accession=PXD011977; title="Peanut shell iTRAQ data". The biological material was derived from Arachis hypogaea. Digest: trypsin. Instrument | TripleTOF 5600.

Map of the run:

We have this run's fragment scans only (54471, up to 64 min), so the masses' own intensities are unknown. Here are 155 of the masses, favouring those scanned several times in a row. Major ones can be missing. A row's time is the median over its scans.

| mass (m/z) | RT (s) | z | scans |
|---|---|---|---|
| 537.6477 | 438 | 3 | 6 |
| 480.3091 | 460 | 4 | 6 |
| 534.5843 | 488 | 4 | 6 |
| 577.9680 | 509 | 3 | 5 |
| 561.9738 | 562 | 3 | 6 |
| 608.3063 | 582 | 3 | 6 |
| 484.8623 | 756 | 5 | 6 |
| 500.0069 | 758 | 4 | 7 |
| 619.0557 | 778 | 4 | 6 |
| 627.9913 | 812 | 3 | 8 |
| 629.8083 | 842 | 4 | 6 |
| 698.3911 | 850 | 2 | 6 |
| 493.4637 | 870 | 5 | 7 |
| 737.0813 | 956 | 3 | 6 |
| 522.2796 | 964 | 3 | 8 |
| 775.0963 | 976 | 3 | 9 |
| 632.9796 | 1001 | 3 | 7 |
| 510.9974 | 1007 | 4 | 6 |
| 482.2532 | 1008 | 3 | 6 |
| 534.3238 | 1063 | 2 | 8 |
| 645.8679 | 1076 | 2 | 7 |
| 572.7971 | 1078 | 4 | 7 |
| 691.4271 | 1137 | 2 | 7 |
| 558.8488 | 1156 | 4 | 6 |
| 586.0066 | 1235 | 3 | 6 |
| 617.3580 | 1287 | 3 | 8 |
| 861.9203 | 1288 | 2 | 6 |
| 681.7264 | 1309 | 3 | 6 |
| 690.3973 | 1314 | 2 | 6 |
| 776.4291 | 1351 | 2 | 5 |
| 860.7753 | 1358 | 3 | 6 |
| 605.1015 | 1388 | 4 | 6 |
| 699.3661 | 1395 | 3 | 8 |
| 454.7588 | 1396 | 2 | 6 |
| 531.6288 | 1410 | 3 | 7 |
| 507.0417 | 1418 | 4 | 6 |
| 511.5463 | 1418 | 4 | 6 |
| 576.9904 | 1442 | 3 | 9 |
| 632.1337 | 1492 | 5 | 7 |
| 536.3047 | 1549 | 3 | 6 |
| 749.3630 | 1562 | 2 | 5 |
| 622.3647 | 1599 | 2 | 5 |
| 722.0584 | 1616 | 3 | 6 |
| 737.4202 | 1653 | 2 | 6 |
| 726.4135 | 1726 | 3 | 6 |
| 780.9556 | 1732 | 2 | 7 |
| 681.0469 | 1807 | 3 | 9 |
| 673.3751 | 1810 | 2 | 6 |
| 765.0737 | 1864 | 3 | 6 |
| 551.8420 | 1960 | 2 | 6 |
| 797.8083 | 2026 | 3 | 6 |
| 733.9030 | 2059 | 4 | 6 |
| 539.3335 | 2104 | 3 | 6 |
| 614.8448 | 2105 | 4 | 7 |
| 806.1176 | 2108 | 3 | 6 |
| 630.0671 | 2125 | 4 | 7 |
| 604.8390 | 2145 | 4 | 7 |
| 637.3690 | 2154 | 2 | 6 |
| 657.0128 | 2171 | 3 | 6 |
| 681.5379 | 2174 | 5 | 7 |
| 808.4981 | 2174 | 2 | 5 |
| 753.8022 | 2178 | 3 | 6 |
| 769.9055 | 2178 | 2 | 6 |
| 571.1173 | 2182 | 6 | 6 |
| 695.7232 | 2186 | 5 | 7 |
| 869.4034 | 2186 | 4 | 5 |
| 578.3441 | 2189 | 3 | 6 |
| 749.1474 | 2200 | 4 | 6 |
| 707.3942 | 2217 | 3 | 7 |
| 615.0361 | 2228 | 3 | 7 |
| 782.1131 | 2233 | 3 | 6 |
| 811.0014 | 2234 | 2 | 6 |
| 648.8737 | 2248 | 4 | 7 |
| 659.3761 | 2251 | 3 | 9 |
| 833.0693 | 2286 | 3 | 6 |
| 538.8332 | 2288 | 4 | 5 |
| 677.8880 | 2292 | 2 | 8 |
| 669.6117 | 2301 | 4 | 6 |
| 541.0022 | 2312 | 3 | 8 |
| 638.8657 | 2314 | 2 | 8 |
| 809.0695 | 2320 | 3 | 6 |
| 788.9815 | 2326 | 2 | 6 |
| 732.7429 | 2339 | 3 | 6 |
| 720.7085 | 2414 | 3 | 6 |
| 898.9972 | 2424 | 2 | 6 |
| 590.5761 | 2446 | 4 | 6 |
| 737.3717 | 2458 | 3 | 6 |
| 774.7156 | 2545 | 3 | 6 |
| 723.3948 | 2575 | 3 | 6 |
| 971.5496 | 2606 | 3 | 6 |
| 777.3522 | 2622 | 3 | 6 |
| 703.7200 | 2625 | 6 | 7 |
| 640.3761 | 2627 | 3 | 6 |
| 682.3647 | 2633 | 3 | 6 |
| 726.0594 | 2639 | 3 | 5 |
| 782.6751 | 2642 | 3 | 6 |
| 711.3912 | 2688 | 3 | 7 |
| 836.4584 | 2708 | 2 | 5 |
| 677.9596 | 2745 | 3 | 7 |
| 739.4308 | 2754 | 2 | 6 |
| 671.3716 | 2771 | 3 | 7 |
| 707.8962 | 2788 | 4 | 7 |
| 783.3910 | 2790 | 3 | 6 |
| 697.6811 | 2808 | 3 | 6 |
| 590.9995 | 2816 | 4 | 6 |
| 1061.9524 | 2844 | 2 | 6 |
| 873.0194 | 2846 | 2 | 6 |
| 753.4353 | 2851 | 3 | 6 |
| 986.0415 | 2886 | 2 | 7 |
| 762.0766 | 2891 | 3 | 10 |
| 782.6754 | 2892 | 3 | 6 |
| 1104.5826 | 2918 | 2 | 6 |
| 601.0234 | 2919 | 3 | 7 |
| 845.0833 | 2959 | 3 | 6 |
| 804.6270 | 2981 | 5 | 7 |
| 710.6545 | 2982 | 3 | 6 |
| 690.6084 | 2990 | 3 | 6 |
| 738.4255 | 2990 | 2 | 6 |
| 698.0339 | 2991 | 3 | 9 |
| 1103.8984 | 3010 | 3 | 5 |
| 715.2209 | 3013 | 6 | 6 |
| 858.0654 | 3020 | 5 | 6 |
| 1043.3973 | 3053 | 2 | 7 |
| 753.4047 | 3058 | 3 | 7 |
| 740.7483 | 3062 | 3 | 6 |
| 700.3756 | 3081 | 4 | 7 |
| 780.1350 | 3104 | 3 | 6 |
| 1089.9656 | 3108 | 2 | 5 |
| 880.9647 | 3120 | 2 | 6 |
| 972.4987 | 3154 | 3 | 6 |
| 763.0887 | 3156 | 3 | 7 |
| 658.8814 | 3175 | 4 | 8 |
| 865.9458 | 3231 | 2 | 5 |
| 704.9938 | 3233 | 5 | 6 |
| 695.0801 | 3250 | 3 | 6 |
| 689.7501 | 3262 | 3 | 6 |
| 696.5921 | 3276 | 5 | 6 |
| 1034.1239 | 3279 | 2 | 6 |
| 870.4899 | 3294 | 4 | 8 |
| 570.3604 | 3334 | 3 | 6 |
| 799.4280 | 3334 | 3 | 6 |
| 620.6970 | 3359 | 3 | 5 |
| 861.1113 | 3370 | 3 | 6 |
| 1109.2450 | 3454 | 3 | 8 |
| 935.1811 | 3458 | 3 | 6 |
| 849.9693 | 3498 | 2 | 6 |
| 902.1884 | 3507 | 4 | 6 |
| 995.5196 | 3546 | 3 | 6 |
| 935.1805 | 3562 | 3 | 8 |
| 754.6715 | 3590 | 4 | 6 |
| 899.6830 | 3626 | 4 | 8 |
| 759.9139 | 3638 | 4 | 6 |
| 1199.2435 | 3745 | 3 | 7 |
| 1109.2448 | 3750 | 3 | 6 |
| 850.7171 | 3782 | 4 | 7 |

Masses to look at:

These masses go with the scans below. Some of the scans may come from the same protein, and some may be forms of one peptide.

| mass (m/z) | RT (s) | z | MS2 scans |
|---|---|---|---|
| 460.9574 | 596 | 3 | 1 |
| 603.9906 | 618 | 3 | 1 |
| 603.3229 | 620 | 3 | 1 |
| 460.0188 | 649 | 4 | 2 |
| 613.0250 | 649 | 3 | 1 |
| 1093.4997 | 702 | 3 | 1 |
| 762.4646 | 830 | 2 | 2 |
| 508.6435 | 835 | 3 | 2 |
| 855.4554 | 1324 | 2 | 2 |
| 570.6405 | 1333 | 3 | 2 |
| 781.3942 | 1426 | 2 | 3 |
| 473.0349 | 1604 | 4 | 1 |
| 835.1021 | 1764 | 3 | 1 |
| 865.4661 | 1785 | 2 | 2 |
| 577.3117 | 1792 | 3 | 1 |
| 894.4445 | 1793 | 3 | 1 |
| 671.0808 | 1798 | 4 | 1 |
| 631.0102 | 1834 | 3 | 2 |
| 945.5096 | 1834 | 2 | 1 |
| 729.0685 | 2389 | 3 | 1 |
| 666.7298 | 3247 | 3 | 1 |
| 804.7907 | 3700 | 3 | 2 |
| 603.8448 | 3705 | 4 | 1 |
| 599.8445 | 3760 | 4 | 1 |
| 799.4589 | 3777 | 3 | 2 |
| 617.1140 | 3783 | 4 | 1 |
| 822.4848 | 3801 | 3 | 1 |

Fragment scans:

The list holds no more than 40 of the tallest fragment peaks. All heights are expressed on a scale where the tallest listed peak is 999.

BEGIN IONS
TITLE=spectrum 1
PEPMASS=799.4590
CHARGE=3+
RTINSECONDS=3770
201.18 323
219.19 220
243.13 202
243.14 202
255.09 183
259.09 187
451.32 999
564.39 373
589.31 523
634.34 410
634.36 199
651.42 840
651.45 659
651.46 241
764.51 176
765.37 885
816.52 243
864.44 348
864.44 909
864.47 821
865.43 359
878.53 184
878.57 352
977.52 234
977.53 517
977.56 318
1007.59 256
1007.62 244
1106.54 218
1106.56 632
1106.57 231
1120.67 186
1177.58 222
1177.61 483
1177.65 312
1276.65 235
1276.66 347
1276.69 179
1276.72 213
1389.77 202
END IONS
Matched peaks:
451.32: y1
564.39: y2
651.42: y3
764.51: y4
878.57: y5
1007.62: y6
1120.67: y7
634.34: b3
765.37: b4
864.44: b5
977.53: b6
1106.57: b7
1177.61: b8
1276.69: b9
1389.77: b10
Ranked matches:
* [iTRAQ8plex]-DVDMVIEAVIENISLK[iTRAQ8plex] | high, 99%
From: Uncharacterized protein (Ahy_B01g055664, A0A445AWT5)

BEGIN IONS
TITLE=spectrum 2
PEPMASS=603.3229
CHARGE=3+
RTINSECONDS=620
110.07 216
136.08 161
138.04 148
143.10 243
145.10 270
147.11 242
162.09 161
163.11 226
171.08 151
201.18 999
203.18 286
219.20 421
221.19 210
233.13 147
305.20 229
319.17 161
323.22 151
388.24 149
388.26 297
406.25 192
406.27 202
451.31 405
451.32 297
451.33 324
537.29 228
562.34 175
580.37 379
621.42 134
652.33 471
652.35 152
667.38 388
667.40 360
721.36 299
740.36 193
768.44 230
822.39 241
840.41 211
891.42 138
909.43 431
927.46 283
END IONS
Matched peaks:
451.32: y1
580.37: y2
667.40: y3
768.44: y4
406.27: b1
537.29: b2
652.33: b3
840.41: b5
562.34: y2-H2O
721.36: b4-H2O
822.39: b5-H2O
909.43: b6-H2O
Ranked matches:
* [iTRAQ8plex]-TMDSTSLTSEK[iTRAQ8plex] | high, 99%
From: Proteasome alpha-type subunits domain-containing protein (Ahy_B02g061349, A0A445AKS9)

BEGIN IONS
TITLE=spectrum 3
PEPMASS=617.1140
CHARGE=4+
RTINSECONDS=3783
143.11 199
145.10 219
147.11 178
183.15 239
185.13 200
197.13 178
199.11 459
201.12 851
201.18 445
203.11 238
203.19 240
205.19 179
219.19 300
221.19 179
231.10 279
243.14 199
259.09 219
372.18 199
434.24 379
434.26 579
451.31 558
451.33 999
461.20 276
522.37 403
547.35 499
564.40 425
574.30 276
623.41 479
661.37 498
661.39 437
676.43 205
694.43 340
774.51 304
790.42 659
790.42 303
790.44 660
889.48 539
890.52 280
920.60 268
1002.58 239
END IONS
Matched peaks:
623.41: y3
694.43: y4
920.60: y6
547.35: b2
661.37: b3
790.42: b4
889.48: b5
1002.58: b6
676.43: y4-H2O
Ranked matches:
* [iTRAQ8plex]-ELNEVIALTEELLATAK[iTRAQ8plex] | high, 99%
From: Survival of motor neuron-related-splicing factor 30 (Ahy_A01g000607, A0A445EKP3)

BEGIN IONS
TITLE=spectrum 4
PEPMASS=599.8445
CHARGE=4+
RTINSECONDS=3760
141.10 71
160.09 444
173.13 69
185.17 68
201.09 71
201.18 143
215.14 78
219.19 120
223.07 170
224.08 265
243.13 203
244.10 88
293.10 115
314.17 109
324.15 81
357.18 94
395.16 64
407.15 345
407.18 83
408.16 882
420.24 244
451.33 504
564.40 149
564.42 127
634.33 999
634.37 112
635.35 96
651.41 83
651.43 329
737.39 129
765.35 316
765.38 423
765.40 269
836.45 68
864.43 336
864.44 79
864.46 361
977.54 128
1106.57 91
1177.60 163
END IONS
The same neutral mass as scan 1, in a different charge state and at about the same time. Recurring here: scan 1's b4, b5, b6, b7, b8, y1, y2 and y3.
Matched peaks:
451.33: y1
564.40: y2
651.43: y3
420.24: b1
634.33: b3
765.38: b4
864.44: b5
977.54: b6
1106.57: b7
1177.60: b8
314.17: int(IEA)
357.18: int(IEN)
Ranked matches:
* [iTRAQ8plex]-DVDMVIEAVIENISLK[iTRAQ8plex] | high, 99%
From: Uncharacterized protein (Ahy_B01g055664, A0A445AWT5)

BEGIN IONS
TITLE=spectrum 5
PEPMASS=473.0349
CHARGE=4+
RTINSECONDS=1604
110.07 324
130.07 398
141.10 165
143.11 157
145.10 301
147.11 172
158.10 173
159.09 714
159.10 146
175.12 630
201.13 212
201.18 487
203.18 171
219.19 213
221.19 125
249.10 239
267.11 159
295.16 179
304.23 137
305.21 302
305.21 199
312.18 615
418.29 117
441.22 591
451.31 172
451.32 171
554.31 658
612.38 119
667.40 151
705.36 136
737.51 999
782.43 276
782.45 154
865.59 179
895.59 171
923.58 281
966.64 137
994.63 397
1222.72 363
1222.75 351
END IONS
Matched peaks:
175.12: y1
312.18: y2
441.22: y3
554.31: y4
667.40: y5
782.43: y6
737.51: b1
923.58: b2
994.63: b3
1222.75: b5
158.10: y1-NH3
895.59: a2
966.64: a3
249.10: int(EH-H2O)
267.11: int(EH)
110.07: Imm-H
159.09: Imm-W
305.21: tag ion
Ranked matches:
* [iTRAQ8plex]-K[iTRAQ8plex]WALDILEHR | high, 99%
From: Uncharacterized protein (Ahy_B01g055664, A0A445AWT5)

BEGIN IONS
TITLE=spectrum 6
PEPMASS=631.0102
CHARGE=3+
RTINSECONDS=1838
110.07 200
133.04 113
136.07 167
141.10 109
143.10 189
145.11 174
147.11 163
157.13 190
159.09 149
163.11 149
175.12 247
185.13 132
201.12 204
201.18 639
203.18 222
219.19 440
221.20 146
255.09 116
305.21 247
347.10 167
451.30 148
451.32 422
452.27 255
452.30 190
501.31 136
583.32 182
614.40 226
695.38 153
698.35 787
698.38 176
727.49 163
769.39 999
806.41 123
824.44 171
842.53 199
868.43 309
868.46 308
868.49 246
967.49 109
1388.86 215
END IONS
Matched peaks:
451.32: y1
695.38: y3
824.44: y4
452.27: b1
583.32: b2
698.35: b3
769.39: b4
868.46: b5
806.41: y4-H2O
305.21: tag ion
Ranked matches:
* [iTRAQ8plex]-FMDAVVVEDEK[iTRAQ8plex] isolated at M+1 | high, 99%
From: Structural maintenance of chromosomes protein (Ahy_B02g058606, A0A445AEY8)

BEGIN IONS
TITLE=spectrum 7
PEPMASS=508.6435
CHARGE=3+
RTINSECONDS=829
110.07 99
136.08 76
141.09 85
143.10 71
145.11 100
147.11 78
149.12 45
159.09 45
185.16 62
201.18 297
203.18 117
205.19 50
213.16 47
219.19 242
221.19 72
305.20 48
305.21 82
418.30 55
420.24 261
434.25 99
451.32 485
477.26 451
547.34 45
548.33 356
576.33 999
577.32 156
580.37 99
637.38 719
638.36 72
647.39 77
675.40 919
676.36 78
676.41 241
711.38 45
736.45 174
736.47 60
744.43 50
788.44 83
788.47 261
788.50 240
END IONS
Matched peaks:
451.32: y1
580.37: y2
637.38: y3
736.45: y4
420.24: b1
477.26: b2
576.33: b3
675.40: b4
788.47: b5
548.33: a3
213.16: int(VL)
305.21: tag ion
Ranked matches:
* [iTRAQ8plex]-DGVVLVGEK[iTRAQ8plex] | high, 99%
From: Proteasome alpha-type subunits domain-containing protein (Ahy_B02g061349, A0A445AKS9)

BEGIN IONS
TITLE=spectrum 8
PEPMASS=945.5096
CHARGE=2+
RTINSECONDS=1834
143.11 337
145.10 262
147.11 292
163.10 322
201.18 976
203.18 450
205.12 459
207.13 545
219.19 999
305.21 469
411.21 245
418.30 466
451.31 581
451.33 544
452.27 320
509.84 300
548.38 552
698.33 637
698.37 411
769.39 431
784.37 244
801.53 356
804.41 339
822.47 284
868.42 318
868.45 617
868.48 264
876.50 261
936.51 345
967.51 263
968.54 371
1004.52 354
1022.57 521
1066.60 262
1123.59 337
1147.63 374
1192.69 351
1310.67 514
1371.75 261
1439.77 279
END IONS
Matched peaks:
451.33: y1
1022.57: y6
1192.69: y8
769.39: b4
868.45: b5
967.51: b6
1066.60: b7
1310.67: b9
936.51: p-H2O++
Ranked matches:
* [iTRAQ8plex]-FMDAVVVEDEK[iTRAQ8plex] | high, 99%
From: Structural maintenance of chromosomes protein (Ahy_B02g058606, A0A445AEY8)

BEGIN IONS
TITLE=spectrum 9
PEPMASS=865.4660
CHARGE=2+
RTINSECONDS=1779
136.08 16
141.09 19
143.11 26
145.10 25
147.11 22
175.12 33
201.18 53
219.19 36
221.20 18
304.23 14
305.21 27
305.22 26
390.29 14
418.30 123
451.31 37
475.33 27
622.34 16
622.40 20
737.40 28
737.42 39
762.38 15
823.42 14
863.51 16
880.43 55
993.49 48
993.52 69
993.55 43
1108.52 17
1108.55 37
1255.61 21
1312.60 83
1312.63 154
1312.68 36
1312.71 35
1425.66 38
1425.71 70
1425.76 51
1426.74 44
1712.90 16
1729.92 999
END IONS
Matched peaks:
175.12: y1
622.34: y6
823.42: y9
880.43: y10
993.52: y11
1108.55: y12
1255.61: y13
1312.63: y14
418.30: b1
475.33: b2
622.40: b3
737.42: b4
1729.92: p
Ranked matches:
* [iTRAQ8plex]-IGFDIGGGSGTFAAR | fairly high, 90%
From: Methyltransferase type 11 domain-containing protein (Ahy_A06g026255, A0A445CJZ2)

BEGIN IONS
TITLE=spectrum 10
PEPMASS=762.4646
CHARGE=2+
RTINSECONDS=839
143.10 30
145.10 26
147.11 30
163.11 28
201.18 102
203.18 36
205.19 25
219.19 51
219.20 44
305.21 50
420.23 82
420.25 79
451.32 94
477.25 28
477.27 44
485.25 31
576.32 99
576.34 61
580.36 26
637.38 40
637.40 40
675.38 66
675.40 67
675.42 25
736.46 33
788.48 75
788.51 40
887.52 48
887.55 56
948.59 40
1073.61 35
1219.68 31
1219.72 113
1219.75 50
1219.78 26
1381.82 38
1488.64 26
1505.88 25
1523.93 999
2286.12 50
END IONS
Same neutral mass as scan 7, in a different charge state and at about the same time. The peaks in common include scan 7's b1, b2, b3, b4, b5, y1, y2 and y3.
Matched peaks:
451.32: y1
580.36: y2
637.38: y3
736.46: y4
948.59: y6
420.25: b1
477.27: b2
576.32: b3
675.40: b4
788.48: b5
887.55: b6
1073.61: b8
1523.93: p
305.21: tag ion
Ranked matches:
* [iTRAQ8plex]-DGVVLVGEK[iTRAQ8plex] | high, 99%
From: Proteasome alpha-type subunits domain-containing protein (Ahy_B02g061349, A0A445AKS9)

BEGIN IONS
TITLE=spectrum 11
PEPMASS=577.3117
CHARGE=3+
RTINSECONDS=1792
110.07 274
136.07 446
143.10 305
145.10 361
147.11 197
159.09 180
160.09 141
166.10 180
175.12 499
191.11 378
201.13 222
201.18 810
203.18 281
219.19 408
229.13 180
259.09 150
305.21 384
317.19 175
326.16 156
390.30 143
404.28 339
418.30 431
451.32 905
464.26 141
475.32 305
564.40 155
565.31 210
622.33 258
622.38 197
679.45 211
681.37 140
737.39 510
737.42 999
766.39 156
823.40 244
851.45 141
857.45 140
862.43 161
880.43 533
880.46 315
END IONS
Same neutral mass as scan 9, at another charge and at about the same time. Shared peaks include scan 9's b1, b2, b3, b4, y1, y6 and y10.
Matched peaks:
175.12: y1
317.19: y3
464.26: y4
565.31: y5
622.33: y6
766.39: y8
823.40: y9
880.43: y10
418.30: b1
475.32: b2
622.38: b3
737.42: b4
229.13: y2-NH3
862.43: y10-H2O
390.30: a1
305.21: tag ion
Ranked matches:
* [iTRAQ8plex]-IGFDIGGGSGTFAAR | high, 99%
From: Methyltransferase type 11 domain-containing protein (Ahy_A06g026255, A0A445CJZ2)

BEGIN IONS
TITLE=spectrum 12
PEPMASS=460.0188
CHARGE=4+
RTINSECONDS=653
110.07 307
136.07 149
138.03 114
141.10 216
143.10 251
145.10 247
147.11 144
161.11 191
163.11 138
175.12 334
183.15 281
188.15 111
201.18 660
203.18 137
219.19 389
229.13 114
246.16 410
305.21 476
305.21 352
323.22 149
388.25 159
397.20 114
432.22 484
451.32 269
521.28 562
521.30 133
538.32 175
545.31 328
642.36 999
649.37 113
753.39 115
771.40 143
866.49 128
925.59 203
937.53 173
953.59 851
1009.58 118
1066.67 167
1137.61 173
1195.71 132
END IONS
Matched peaks:
175.12: y1
246.16: y2
432.22: y4
545.31: y5
642.36: y6
771.40: y7
521.28: b2
953.59: b3
1066.67: b4
1195.71: b5
229.13: y2-NH3
753.39: y7-H2O
866.49: y8-H2O
925.59: a3
305.21: tag ion
Ranked matches:
* [iTRAQ8plex]-TDK[iTRAQ8plex]IEPLGEAR | high, 99%
From: Uncharacterized protein (Ahy_B01g055664, A0A445AWT5)

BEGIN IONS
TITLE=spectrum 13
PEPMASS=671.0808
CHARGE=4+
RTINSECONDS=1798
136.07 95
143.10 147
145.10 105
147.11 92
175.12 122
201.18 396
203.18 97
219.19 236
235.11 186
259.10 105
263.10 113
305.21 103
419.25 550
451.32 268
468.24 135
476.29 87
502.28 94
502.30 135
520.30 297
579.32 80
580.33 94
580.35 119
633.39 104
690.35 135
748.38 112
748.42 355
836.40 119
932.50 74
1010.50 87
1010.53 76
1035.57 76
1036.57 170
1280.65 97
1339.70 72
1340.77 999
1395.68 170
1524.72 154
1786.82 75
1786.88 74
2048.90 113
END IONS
Matched peaks:
451.32: y1
1280.65: y7
1395.68: y8
1524.72: y9
836.40: y10++
1786.82: y11
2048.90: y13
419.25: b1
520.30: b2
633.39: b3
748.42: b4
1010.50: b6
502.30: b2-H2O
305.21: tag ion
Ranked matches:
* [iTRAQ8plex]-NTLDFDFEDENEDRWK[iTRAQ8plex] | high, 99%
From: DUF1995 domain-containing protein (Ahy_B09g094620, A0A444XBZ5)

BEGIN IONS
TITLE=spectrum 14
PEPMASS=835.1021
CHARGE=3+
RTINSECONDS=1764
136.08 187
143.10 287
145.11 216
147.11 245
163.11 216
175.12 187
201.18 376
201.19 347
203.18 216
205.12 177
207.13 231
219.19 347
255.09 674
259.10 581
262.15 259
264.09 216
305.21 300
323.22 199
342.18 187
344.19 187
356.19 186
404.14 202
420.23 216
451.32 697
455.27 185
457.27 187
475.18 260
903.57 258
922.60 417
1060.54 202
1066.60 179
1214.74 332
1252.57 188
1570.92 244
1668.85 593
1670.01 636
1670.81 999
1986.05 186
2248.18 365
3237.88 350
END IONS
Matched peaks: none
Ranked matches: unidentified

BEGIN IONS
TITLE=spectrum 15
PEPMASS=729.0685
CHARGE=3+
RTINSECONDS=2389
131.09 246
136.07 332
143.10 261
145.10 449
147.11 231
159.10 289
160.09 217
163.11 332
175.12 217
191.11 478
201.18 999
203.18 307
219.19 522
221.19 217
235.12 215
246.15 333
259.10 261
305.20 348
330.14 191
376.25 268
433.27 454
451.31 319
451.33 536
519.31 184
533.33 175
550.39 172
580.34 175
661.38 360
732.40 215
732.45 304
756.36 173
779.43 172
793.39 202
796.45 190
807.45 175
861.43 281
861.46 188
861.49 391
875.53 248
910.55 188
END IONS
Matched peaks:
451.33: y1
433.27: b1
661.38: b3
861.46: b5
Ranked matches:
* [iTRAQ8plex]-QVEAELQ[Deamidated]SVSDELK[iTRAQ8plex] isolated at M+1 | very low, 20%
* [iTRAQ8plex]-QVEAELQSVSDELK[iTRAQ8plex] isolated at M+2 | very low, 15%
* [iTRAQ8plex]-QVDC[Carbamidomethyl]GGK[iTRAQ8plex]ASTISPTR | very low, 10%
From: MAR-binding filament-like protein (Ahy_A07g037363, A0A445CII2), if the peptide is right

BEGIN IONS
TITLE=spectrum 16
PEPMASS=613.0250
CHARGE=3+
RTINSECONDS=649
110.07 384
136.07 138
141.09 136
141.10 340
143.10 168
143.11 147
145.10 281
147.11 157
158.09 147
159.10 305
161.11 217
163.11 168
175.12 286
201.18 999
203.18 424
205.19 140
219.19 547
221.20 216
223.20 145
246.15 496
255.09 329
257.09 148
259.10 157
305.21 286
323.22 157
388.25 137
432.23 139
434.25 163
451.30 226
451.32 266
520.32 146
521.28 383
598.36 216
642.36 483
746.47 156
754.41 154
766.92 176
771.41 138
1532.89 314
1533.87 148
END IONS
Same neutral mass as scan 12, at another charge and at about the same time. The peaks in common include scan 12's b2, y1, y2, y4, y6 and y7.
Matched peaks:
175.12: y1
246.15: y2
432.23: y4
642.36: y6
771.41: y7
521.28: b2
598.36: b5++
Ranked matches:
* [iTRAQ8plex]-TDK[iTRAQ8plex]IEPLGEAR | high, 99%
From: Uncharacterized protein (Ahy_B01g055664, A0A445AWT5)

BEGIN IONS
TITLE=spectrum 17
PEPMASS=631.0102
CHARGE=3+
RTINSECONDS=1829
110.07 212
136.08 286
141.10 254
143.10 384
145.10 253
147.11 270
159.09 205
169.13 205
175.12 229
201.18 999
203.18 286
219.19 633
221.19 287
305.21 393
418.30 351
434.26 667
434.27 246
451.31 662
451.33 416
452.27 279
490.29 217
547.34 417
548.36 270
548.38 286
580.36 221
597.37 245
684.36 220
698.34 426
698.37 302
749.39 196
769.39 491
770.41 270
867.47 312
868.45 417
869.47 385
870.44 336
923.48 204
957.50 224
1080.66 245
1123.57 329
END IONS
Matched peaks:
451.31: y1
580.36: y2
923.48: y5
452.27: b1
698.34: b3
769.39: b4
868.45: b5
Ranked matches:
* [iTRAQ8plex]-FMDAVVVEDEK[iTRAQ8plex] isolated at M+1 | high, 99%
From: Structural maintenance of chromosomes protein (Ahy_B02g058606, A0A445AEY8)

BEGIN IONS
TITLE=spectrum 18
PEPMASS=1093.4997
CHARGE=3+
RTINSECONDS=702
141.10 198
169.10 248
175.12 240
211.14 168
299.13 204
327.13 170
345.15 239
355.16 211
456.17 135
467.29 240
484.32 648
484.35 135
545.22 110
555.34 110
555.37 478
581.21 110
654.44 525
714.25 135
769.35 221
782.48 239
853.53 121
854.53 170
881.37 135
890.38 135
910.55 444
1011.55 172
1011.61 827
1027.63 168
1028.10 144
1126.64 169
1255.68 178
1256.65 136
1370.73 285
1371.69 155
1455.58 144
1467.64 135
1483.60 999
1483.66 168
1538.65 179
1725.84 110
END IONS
Matched peaks:
175.12: y1
484.32: y4
555.37: y5
654.44: y6
782.48: y7
853.53: y8
910.55: y9
1011.61: y10
1126.64: y11
1255.68: y12
1467.64: y27++
545.22: b5
1483.60: b12
890.38: b16++
467.29: y4-NH3
327.13: b3-H2O
456.17: b4-H2O
881.37: b16-H2O++
169.10: int(AP)
211.14: int(PI)
355.16: int(PAGE)
Ranked matches:
* [Acetyl]-SNTEAEHREEEEAPAGEDEDTGAQVAPIVR | fairly high, 90%
From: RanBD1 domain-containing protein (Ahy_A05g021797, A0A445CYJ3)

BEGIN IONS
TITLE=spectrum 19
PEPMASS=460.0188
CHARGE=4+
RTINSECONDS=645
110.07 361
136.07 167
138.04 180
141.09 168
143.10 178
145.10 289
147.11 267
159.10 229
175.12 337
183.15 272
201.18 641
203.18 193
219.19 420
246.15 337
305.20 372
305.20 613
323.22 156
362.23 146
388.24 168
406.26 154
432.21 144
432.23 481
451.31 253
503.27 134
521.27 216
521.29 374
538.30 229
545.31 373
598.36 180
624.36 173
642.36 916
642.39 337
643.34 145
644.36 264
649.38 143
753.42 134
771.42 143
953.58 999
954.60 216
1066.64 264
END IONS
The same precursor as scan 12 and at about the same time. Recurring here: scan 12's b2, b3, y1, y4, y5 and y6.
Matched peaks:
175.12: y1
432.23: y4
545.31: y5
642.36: y6
406.26: b1
521.29: b2
953.58: b3
598.36: b5++
503.27: b2-H2O
Ranked matches:
* [iTRAQ8plex]-TDK[iTRAQ8plex]IEPLGEAR | high, 99%
From: Uncharacterized protein (Ahy_B01g055664, A0A445AWT5)

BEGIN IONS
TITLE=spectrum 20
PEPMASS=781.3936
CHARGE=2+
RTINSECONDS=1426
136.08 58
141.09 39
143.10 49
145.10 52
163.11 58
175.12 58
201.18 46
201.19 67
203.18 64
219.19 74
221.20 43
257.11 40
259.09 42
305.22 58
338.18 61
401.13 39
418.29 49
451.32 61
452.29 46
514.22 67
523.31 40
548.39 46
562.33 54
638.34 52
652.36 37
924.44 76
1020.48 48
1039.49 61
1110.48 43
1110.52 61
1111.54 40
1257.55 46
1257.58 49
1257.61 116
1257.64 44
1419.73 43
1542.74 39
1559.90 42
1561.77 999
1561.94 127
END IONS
Matched peaks:
175.12: y1
338.18: y2
924.44: y7
1039.49: y8
1110.52: y9
452.29: b1
523.31: b2
638.34: b3
136.08: Imm-Y
Ranked matches:
* [iTRAQ8plex]-FADLTNEEYR | high, 99%
From: Cysteine proteinase (Ahy_A06g030910, A0A445CXS3)

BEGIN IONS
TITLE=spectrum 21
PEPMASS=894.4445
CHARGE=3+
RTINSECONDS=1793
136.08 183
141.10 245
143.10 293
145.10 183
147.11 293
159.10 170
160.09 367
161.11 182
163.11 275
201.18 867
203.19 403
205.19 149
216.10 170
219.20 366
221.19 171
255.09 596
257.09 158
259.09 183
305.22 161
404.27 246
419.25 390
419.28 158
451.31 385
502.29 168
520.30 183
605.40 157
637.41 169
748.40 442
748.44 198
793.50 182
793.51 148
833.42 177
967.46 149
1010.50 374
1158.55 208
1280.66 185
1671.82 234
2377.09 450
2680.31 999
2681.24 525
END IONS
The same neutral mass as scan 13, at another charge and at about the same time. The peaks in common include that scan's b1, b2, b4, b6, y1 and y7.
Matched peaks:
451.31: y1
637.41: y2
793.50: y3
1280.66: y7
1671.82: y10
967.46: y12++
419.25: b1
520.30: b2
748.40: b4
1010.50: b6
502.29: b2-H2O
605.40: a3
Ranked matches:
* [iTRAQ8plex]-NTLDFDFEDENEDRWK[iTRAQ8plex] | high, 99%
From: DUF1995 domain-containing protein (Ahy_B09g094620, A0A444XBZ5)

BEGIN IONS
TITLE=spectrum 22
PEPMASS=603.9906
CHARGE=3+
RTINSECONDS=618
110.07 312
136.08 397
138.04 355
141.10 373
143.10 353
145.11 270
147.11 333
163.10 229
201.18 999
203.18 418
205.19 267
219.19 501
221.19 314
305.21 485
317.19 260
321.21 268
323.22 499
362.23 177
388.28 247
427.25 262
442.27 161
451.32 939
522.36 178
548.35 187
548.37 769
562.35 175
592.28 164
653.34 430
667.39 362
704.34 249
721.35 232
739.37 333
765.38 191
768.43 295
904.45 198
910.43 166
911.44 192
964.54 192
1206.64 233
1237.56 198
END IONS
Matched peaks:
451.32: y1
667.39: y3
768.43: y4
739.37: b4
562.35: y2-H2O
721.35: b4-H2O
305.21: tag ion
Ranked matches:
* [iTRAQ8plex]-TMDSTSLTSEK[iTRAQ8plex] isolated at M+2 | low, 60%
From: Proteasome alpha-type subunits domain-containing protein (Ahy_B02g061349, A0A445AKS9), if the peptide is right

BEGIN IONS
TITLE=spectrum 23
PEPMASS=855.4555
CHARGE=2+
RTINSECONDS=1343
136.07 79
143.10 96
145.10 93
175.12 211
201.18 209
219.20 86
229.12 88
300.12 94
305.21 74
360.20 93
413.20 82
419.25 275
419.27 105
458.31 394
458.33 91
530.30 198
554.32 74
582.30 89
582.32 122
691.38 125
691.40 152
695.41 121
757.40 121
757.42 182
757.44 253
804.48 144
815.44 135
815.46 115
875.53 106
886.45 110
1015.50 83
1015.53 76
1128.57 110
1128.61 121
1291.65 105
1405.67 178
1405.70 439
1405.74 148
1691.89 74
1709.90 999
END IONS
Matched peaks:
175.12: y1
458.31: y4
757.42: y7
886.45: y8
1015.50: y9
1128.57: y10
1291.65: y11
419.25: b1
582.32: b2
695.41: b3
229.12: y2-NH3
554.32: a2
1709.90: p
300.12: int(PSD)
413.20: int(PSDL)
136.07: Imm-Y
305.21: tag ion
Ranked matches:
* [iTRAQ8plex]-NYLEEPSDLVAR | high, 99%
From: glycerophosphodiester phosphodiesterase (Ahy_A01g000217, A0A445EJY1)

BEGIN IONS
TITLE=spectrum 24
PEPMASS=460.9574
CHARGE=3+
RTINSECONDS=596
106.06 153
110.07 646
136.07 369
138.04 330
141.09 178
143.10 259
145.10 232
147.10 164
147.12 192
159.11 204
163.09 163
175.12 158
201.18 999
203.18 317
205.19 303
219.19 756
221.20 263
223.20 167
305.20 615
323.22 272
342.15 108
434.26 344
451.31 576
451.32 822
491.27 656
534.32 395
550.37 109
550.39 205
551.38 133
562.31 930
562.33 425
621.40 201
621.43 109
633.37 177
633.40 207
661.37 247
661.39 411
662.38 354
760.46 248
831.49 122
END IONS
Matched peaks:
451.32: y1
550.39: y2
621.43: y3
434.26: b1
491.27: b2
562.31: b3
661.39: b4
760.46: b5
831.49: b6
534.32: a3
Ranked matches:
* [iTRAQ8plex]-EGAVVAVK[iTRAQ8plex] | high, 99%
From: Cysteine proteinase (Ahy_A06g030910, A0A445CXS3)

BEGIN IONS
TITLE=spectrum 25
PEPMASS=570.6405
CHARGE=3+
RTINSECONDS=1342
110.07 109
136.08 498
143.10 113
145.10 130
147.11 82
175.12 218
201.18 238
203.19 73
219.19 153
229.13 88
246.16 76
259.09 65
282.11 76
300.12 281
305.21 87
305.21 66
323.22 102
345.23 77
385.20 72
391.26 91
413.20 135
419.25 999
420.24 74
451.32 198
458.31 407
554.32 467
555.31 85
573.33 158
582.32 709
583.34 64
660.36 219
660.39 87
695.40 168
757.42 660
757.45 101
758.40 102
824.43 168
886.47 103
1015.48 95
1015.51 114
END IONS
Same neutral mass as scan 23, in a different charge state and at about the same time. Recurring here: scan 23's b1, b2, b3, y1, y4, y7, y8 and y9.
Matched peaks:
175.12: y1
246.16: y2
345.23: y3
458.31: y4
573.33: y5
660.36: y6
757.42: y7
886.47: y8
1015.51: y9
419.25: b1
582.32: b2
695.40: b3
229.13: y2-NH3
391.26: a1
554.32: a2
259.09: int(EE)
282.11: int(PSD-H2O)
300.12: int(PSD)
413.20: int(PSDL)
136.08: Imm-Y
Ranked matches:
* [iTRAQ8plex]-NYLEEPSDLVAR | high, 99%
From: glycerophosphodiester phosphodiesterase (Ahy_A01g000217, A0A445EJY1)

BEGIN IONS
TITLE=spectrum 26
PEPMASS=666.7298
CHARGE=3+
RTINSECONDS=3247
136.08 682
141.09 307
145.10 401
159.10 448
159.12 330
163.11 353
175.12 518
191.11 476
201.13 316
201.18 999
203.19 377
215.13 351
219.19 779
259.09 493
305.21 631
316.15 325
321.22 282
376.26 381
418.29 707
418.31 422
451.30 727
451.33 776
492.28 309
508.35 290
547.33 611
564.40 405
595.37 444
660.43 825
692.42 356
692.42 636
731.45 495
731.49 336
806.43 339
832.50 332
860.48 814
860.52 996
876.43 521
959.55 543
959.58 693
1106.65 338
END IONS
Matched peaks:
451.33: y1
508.35: y2
595.37: y3
692.42: y4
418.29: b1
547.33: b2
660.43: b3
731.45: b4
860.52: b5
959.58: b6
1106.65: b7
Ranked matches:
* [iTRAQ8plex]-IELAEVFLSPSGK[iTRAQ8plex] | high, 99%
From: Proteasome alpha-type subunits domain-containing protein (Ahy_B02g061349, A0A445AKS9)

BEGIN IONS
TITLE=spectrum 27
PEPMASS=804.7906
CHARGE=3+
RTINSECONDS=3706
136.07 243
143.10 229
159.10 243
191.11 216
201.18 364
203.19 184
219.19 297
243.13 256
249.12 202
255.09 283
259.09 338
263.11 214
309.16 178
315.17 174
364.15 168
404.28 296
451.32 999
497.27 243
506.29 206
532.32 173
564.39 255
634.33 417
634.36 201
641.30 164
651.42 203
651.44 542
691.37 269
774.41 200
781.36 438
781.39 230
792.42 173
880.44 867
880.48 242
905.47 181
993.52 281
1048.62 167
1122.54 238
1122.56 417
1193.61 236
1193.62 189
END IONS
Relative to scan 1, this peptide measures about 15.99 Da heavier. Shared peaks include scan 1's b3, y1 and y2. Shifted by that mass: that scan's b4 to 781.36, b5 to 880.44, b6 to 993.52, b7 to 1122.56, b8 to 1193.61.
Matched peaks:
451.32: y1
564.39: y2
651.44: y3
634.33: b3
781.36: b4
880.44: b5
993.52: b6
1122.56: b7
1193.61: b8
315.17: int(NIS)
Ranked matches:
* [iTRAQ8plex]-DVDM[Oxidation]VIEAVIENISLK[iTRAQ8plex] | high, 99%
From: Uncharacterized protein (Ahy_B01g055664, A0A445AWT5)

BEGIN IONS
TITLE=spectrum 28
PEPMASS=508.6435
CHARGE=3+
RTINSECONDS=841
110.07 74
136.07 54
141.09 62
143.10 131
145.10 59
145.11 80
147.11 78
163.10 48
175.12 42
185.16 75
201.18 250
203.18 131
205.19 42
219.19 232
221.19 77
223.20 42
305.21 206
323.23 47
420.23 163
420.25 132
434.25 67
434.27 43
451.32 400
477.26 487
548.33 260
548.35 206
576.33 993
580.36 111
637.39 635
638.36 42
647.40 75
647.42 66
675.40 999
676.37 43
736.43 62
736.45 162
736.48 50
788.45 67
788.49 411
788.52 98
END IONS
The same precursor as scan 7 and at about the same time. The peaks in common include that scan's b2, b3, b4, b5, y1, y2, y3 and y4.
Matched peaks:
451.32: y1
580.36: y2
637.39: y3
736.45: y4
420.23: b1
477.26: b2
576.33: b3
675.40: b4
788.49: b5
548.33: a3
Ranked matches:
* [iTRAQ8plex]-DGVVLVGEK[iTRAQ8plex] | high, 99%
From: Proteasome alpha-type subunits domain-containing protein (Ahy_B02g061349, A0A445AKS9)

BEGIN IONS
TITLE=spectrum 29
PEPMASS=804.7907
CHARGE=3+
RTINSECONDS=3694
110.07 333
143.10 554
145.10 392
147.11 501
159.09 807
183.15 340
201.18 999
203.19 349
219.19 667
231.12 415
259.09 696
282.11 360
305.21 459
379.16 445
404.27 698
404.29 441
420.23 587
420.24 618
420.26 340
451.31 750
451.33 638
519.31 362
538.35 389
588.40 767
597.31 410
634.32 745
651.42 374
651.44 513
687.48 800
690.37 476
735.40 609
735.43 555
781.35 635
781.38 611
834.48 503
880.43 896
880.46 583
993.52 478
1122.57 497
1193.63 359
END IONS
The same precursor as scan 27 and at about the same time. The peaks in common include that scan's b3, b4, b5, b6, b7 and y3.
Matched peaks:
651.44: y3
420.24: b1
519.31: b2
634.32: b3
781.38: b4
880.43: b5
993.52: b6
1122.57: b7
Ranked matches:
* [iTRAQ8plex]-DVDM[Oxidation]VIEAVIENISLK[iTRAQ8plex] | high, 98%
From: Uncharacterized protein (Ahy_B01g055664, A0A445AWT5)

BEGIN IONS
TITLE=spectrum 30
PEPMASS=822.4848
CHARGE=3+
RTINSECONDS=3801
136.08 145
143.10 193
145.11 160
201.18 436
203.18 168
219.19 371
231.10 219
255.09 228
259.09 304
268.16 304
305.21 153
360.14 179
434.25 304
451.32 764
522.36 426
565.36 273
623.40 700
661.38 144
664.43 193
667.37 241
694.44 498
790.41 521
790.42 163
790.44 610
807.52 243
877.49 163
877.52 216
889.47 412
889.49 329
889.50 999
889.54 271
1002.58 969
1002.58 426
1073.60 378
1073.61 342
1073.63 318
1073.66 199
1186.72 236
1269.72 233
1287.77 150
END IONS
Same neutral mass as scan 3, in a different charge state and at about the same time. Recurring here: that scan's b3, b4, b5, b6, y3 and y4.
Matched peaks:
451.32: y1
522.36: y2
623.40: y3
694.44: y4
807.52: y5
434.25: b1
661.38: b3
790.42: b4
889.49: b5
1002.58: b6
1073.61: b7
1186.72: b8
1287.77: b9
1269.72: b9-H2O
231.10: int(TE)
259.09: int(EE)
Ranked matches:
* [iTRAQ8plex]-ELNEVIALTEELLATAK[iTRAQ8plex] | high, 99%
From: Survival of motor neuron-related-splicing factor 30 (Ahy_A01g000607, A0A445EKP3)

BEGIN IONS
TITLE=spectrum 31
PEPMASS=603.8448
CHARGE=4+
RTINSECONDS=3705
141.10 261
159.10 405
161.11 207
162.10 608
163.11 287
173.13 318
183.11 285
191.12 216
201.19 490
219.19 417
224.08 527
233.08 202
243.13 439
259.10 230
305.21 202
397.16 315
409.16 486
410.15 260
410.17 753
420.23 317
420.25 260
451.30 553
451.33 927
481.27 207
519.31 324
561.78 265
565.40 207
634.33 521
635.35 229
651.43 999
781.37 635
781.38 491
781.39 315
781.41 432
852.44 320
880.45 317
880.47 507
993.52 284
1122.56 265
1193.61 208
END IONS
The same neutral mass as scan 27, in a different charge state and at about the same time. The peaks in common include scan 27's b3, b4, b5, b6, b7, b8 and y3.
Matched peaks:
651.43: y3
519.31: b2
634.33: b3
781.37: b4
880.45: b5
993.52: b6
1122.56: b7
1193.61: b8
852.44: a5
Ranked matches:
* [iTRAQ8plex]-DVDM[Oxidation]VIEAVIENISLK[iTRAQ8plex] | high, 99%
From: Uncharacterized protein (Ahy_B01g055664, A0A445AWT5)

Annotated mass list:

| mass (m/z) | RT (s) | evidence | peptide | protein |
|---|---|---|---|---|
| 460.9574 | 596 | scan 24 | [iTRAQ8plex]-EGAVVAVK[iTRAQ8plex] | Cysteine proteinase (A0A445CXS3) |
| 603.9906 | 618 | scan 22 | [iTRAQ8plex]-TMDSTSLTSEK[iTRAQ8plex] isolated at M+2 (uncertain) | Proteasome alpha-type subunits domain-containing protein (A0A445AKS9), if the peptide is right |
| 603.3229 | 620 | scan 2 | [iTRAQ8plex]-TMDSTSLTSEK[iTRAQ8plex] | Proteasome alpha-type subunits domain-containing protein (A0A445AKS9) |
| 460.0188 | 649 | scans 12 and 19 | [iTRAQ8plex]-TDK[iTRAQ8plex]IEPLGEAR | Uncharacterized protein (A0A445AWT5) |
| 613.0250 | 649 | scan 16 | [iTRAQ8plex]-TDK[iTRAQ8plex]IEPLGEAR | Uncharacterized protein (A0A445AWT5) |
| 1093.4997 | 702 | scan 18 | [Acetyl]-SNTEAEHREEEEAPAGEDEDTGAQVAPIVR | RanBD1 domain-containing protein (A0A445CYJ3) |
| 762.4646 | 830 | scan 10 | [iTRAQ8plex]-DGVVLVGEK[iTRAQ8plex] | Proteasome alpha-type subunits domain-containing protein (A0A445AKS9) |
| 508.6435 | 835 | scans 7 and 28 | [iTRAQ8plex]-DGVVLVGEK[iTRAQ8plex] | Proteasome alpha-type subunits domain-containing protein (A0A445AKS9) |
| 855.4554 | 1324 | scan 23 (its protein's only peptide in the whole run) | [iTRAQ8plex]-NYLEEPSDLVAR | glycerophosphodiester phosphodiesterase (A0A445EJY1) (rests on one peptide) |
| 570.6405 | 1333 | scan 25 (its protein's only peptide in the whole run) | [iTRAQ8plex]-NYLEEPSDLVAR | glycerophosphodiester phosphodiesterase (A0A445EJY1) (rests on one peptide) |
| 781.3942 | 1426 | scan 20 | [iTRAQ8plex]-FADLTNEEYR | Cysteine proteinase (A0A445CXS3) |
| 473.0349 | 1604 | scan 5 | [iTRAQ8plex]-K[iTRAQ8plex]WALDILEHR | Uncharacterized protein (A0A445AWT5) |
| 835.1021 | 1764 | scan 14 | no label | - |
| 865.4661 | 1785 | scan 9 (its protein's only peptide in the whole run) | [iTRAQ8plex]-IGFDIGGGSGTFAAR | Methyltransferase type 11 domain-containing protein (A0A445CJZ2) (rests on one peptide) |
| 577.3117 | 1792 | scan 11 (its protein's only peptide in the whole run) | [iTRAQ8plex]-IGFDIGGGSGTFAAR | Methyltransferase type 11 domain-containing protein (A0A445CJZ2) (rests on one peptide) |
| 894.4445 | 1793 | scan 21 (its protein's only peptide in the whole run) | [iTRAQ8plex]-NTLDFDFEDENEDRWK[iTRAQ8plex] | DUF1995 domain-containing protein (A0A444XBZ5) (rests on one peptide) |
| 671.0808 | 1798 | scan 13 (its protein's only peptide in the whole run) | [iTRAQ8plex]-NTLDFDFEDENEDRWK[iTRAQ8plex] | DUF1995 domain-containing protein (A0A444XBZ5) (rests on one peptide) |
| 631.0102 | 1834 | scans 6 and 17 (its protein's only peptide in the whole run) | [iTRAQ8plex]-FMDAVVVEDEK[iTRAQ8plex] isolated at M+1 | Structural maintenance of chromosomes protein (A0A445AEY8) (rests on one peptide) |
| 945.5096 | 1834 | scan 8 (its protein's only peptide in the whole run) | [iTRAQ8plex]-FMDAVVVEDEK[iTRAQ8plex] | Structural maintenance of chromosomes protein (A0A445AEY8) (rests on one peptide) |
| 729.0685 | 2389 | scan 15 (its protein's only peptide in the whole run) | [iTRAQ8plex]-QVEAELQ[Deamidated]SVSDELK[iTRAQ8plex] isolated at M+1 (only a guess) | MAR-binding filament-like protein (A0A445CII2), if the peptide is right (rests on one peptide) |
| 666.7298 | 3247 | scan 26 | [iTRAQ8plex]-IELAEVFLSPSGK[iTRAQ8plex] | Proteasome alpha-type subunits domain-containing protein (A0A445AKS9) |
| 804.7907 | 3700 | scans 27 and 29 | [iTRAQ8plex]-DVDM[Oxidation]VIEAVIENISLK[iTRAQ8plex] | Uncharacterized protein (A0A445AWT5) |
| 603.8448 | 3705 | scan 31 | [iTRAQ8plex]-DVDM[Oxidation]VIEAVIENISLK[iTRAQ8plex] | Uncharacterized protein (A0A445AWT5) |
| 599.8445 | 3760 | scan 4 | [iTRAQ8plex]-DVDMVIEAVIENISLK[iTRAQ8plex] | Uncharacterized protein (A0A445AWT5) |
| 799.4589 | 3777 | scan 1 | [iTRAQ8plex]-DVDMVIEAVIENISLK[iTRAQ8plex] | Uncharacterized protein (A0A445AWT5) |
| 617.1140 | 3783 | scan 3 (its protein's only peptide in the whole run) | [iTRAQ8plex]-ELNEVIALTEELLATAK[iTRAQ8plex] | Survival of motor neuron-related-splicing factor 30 (A0A445EKP3) (rests on one peptide) |
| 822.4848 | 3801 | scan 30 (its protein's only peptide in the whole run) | [iTRAQ8plex]-ELNEVIALTEELLATAK[iTRAQ8plex] | Survival of motor neuron-related-splicing factor 30 (A0A445EKP3) (rests on one peptide) |

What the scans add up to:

- Scans 1, 4, 5, 12, 16, 19, 27, 29 and 31: 3 peptides of Uncharacterized protein (Ahy_B01g055664, A0A445AWT5). These scans cover residues 195-204, 214-224 and 387-402 of its 721 residues.
- Scans 2, 7, 10, 26 and 28: 3 peptides of Proteasome alpha-type subunits domain-containing protein (Ahy_B02g061349, A0A445AKS9). These scans cover residues 122-130 and 280-303 of its 331 residues. Scan 22 may belong here too.
- Scans 20 and 24: 2 peptides of Cysteine proteinase (Ahy_A06g030910, A0A445CXS3). These scans cover residues 98-107 and 148-155 of its 465 residues.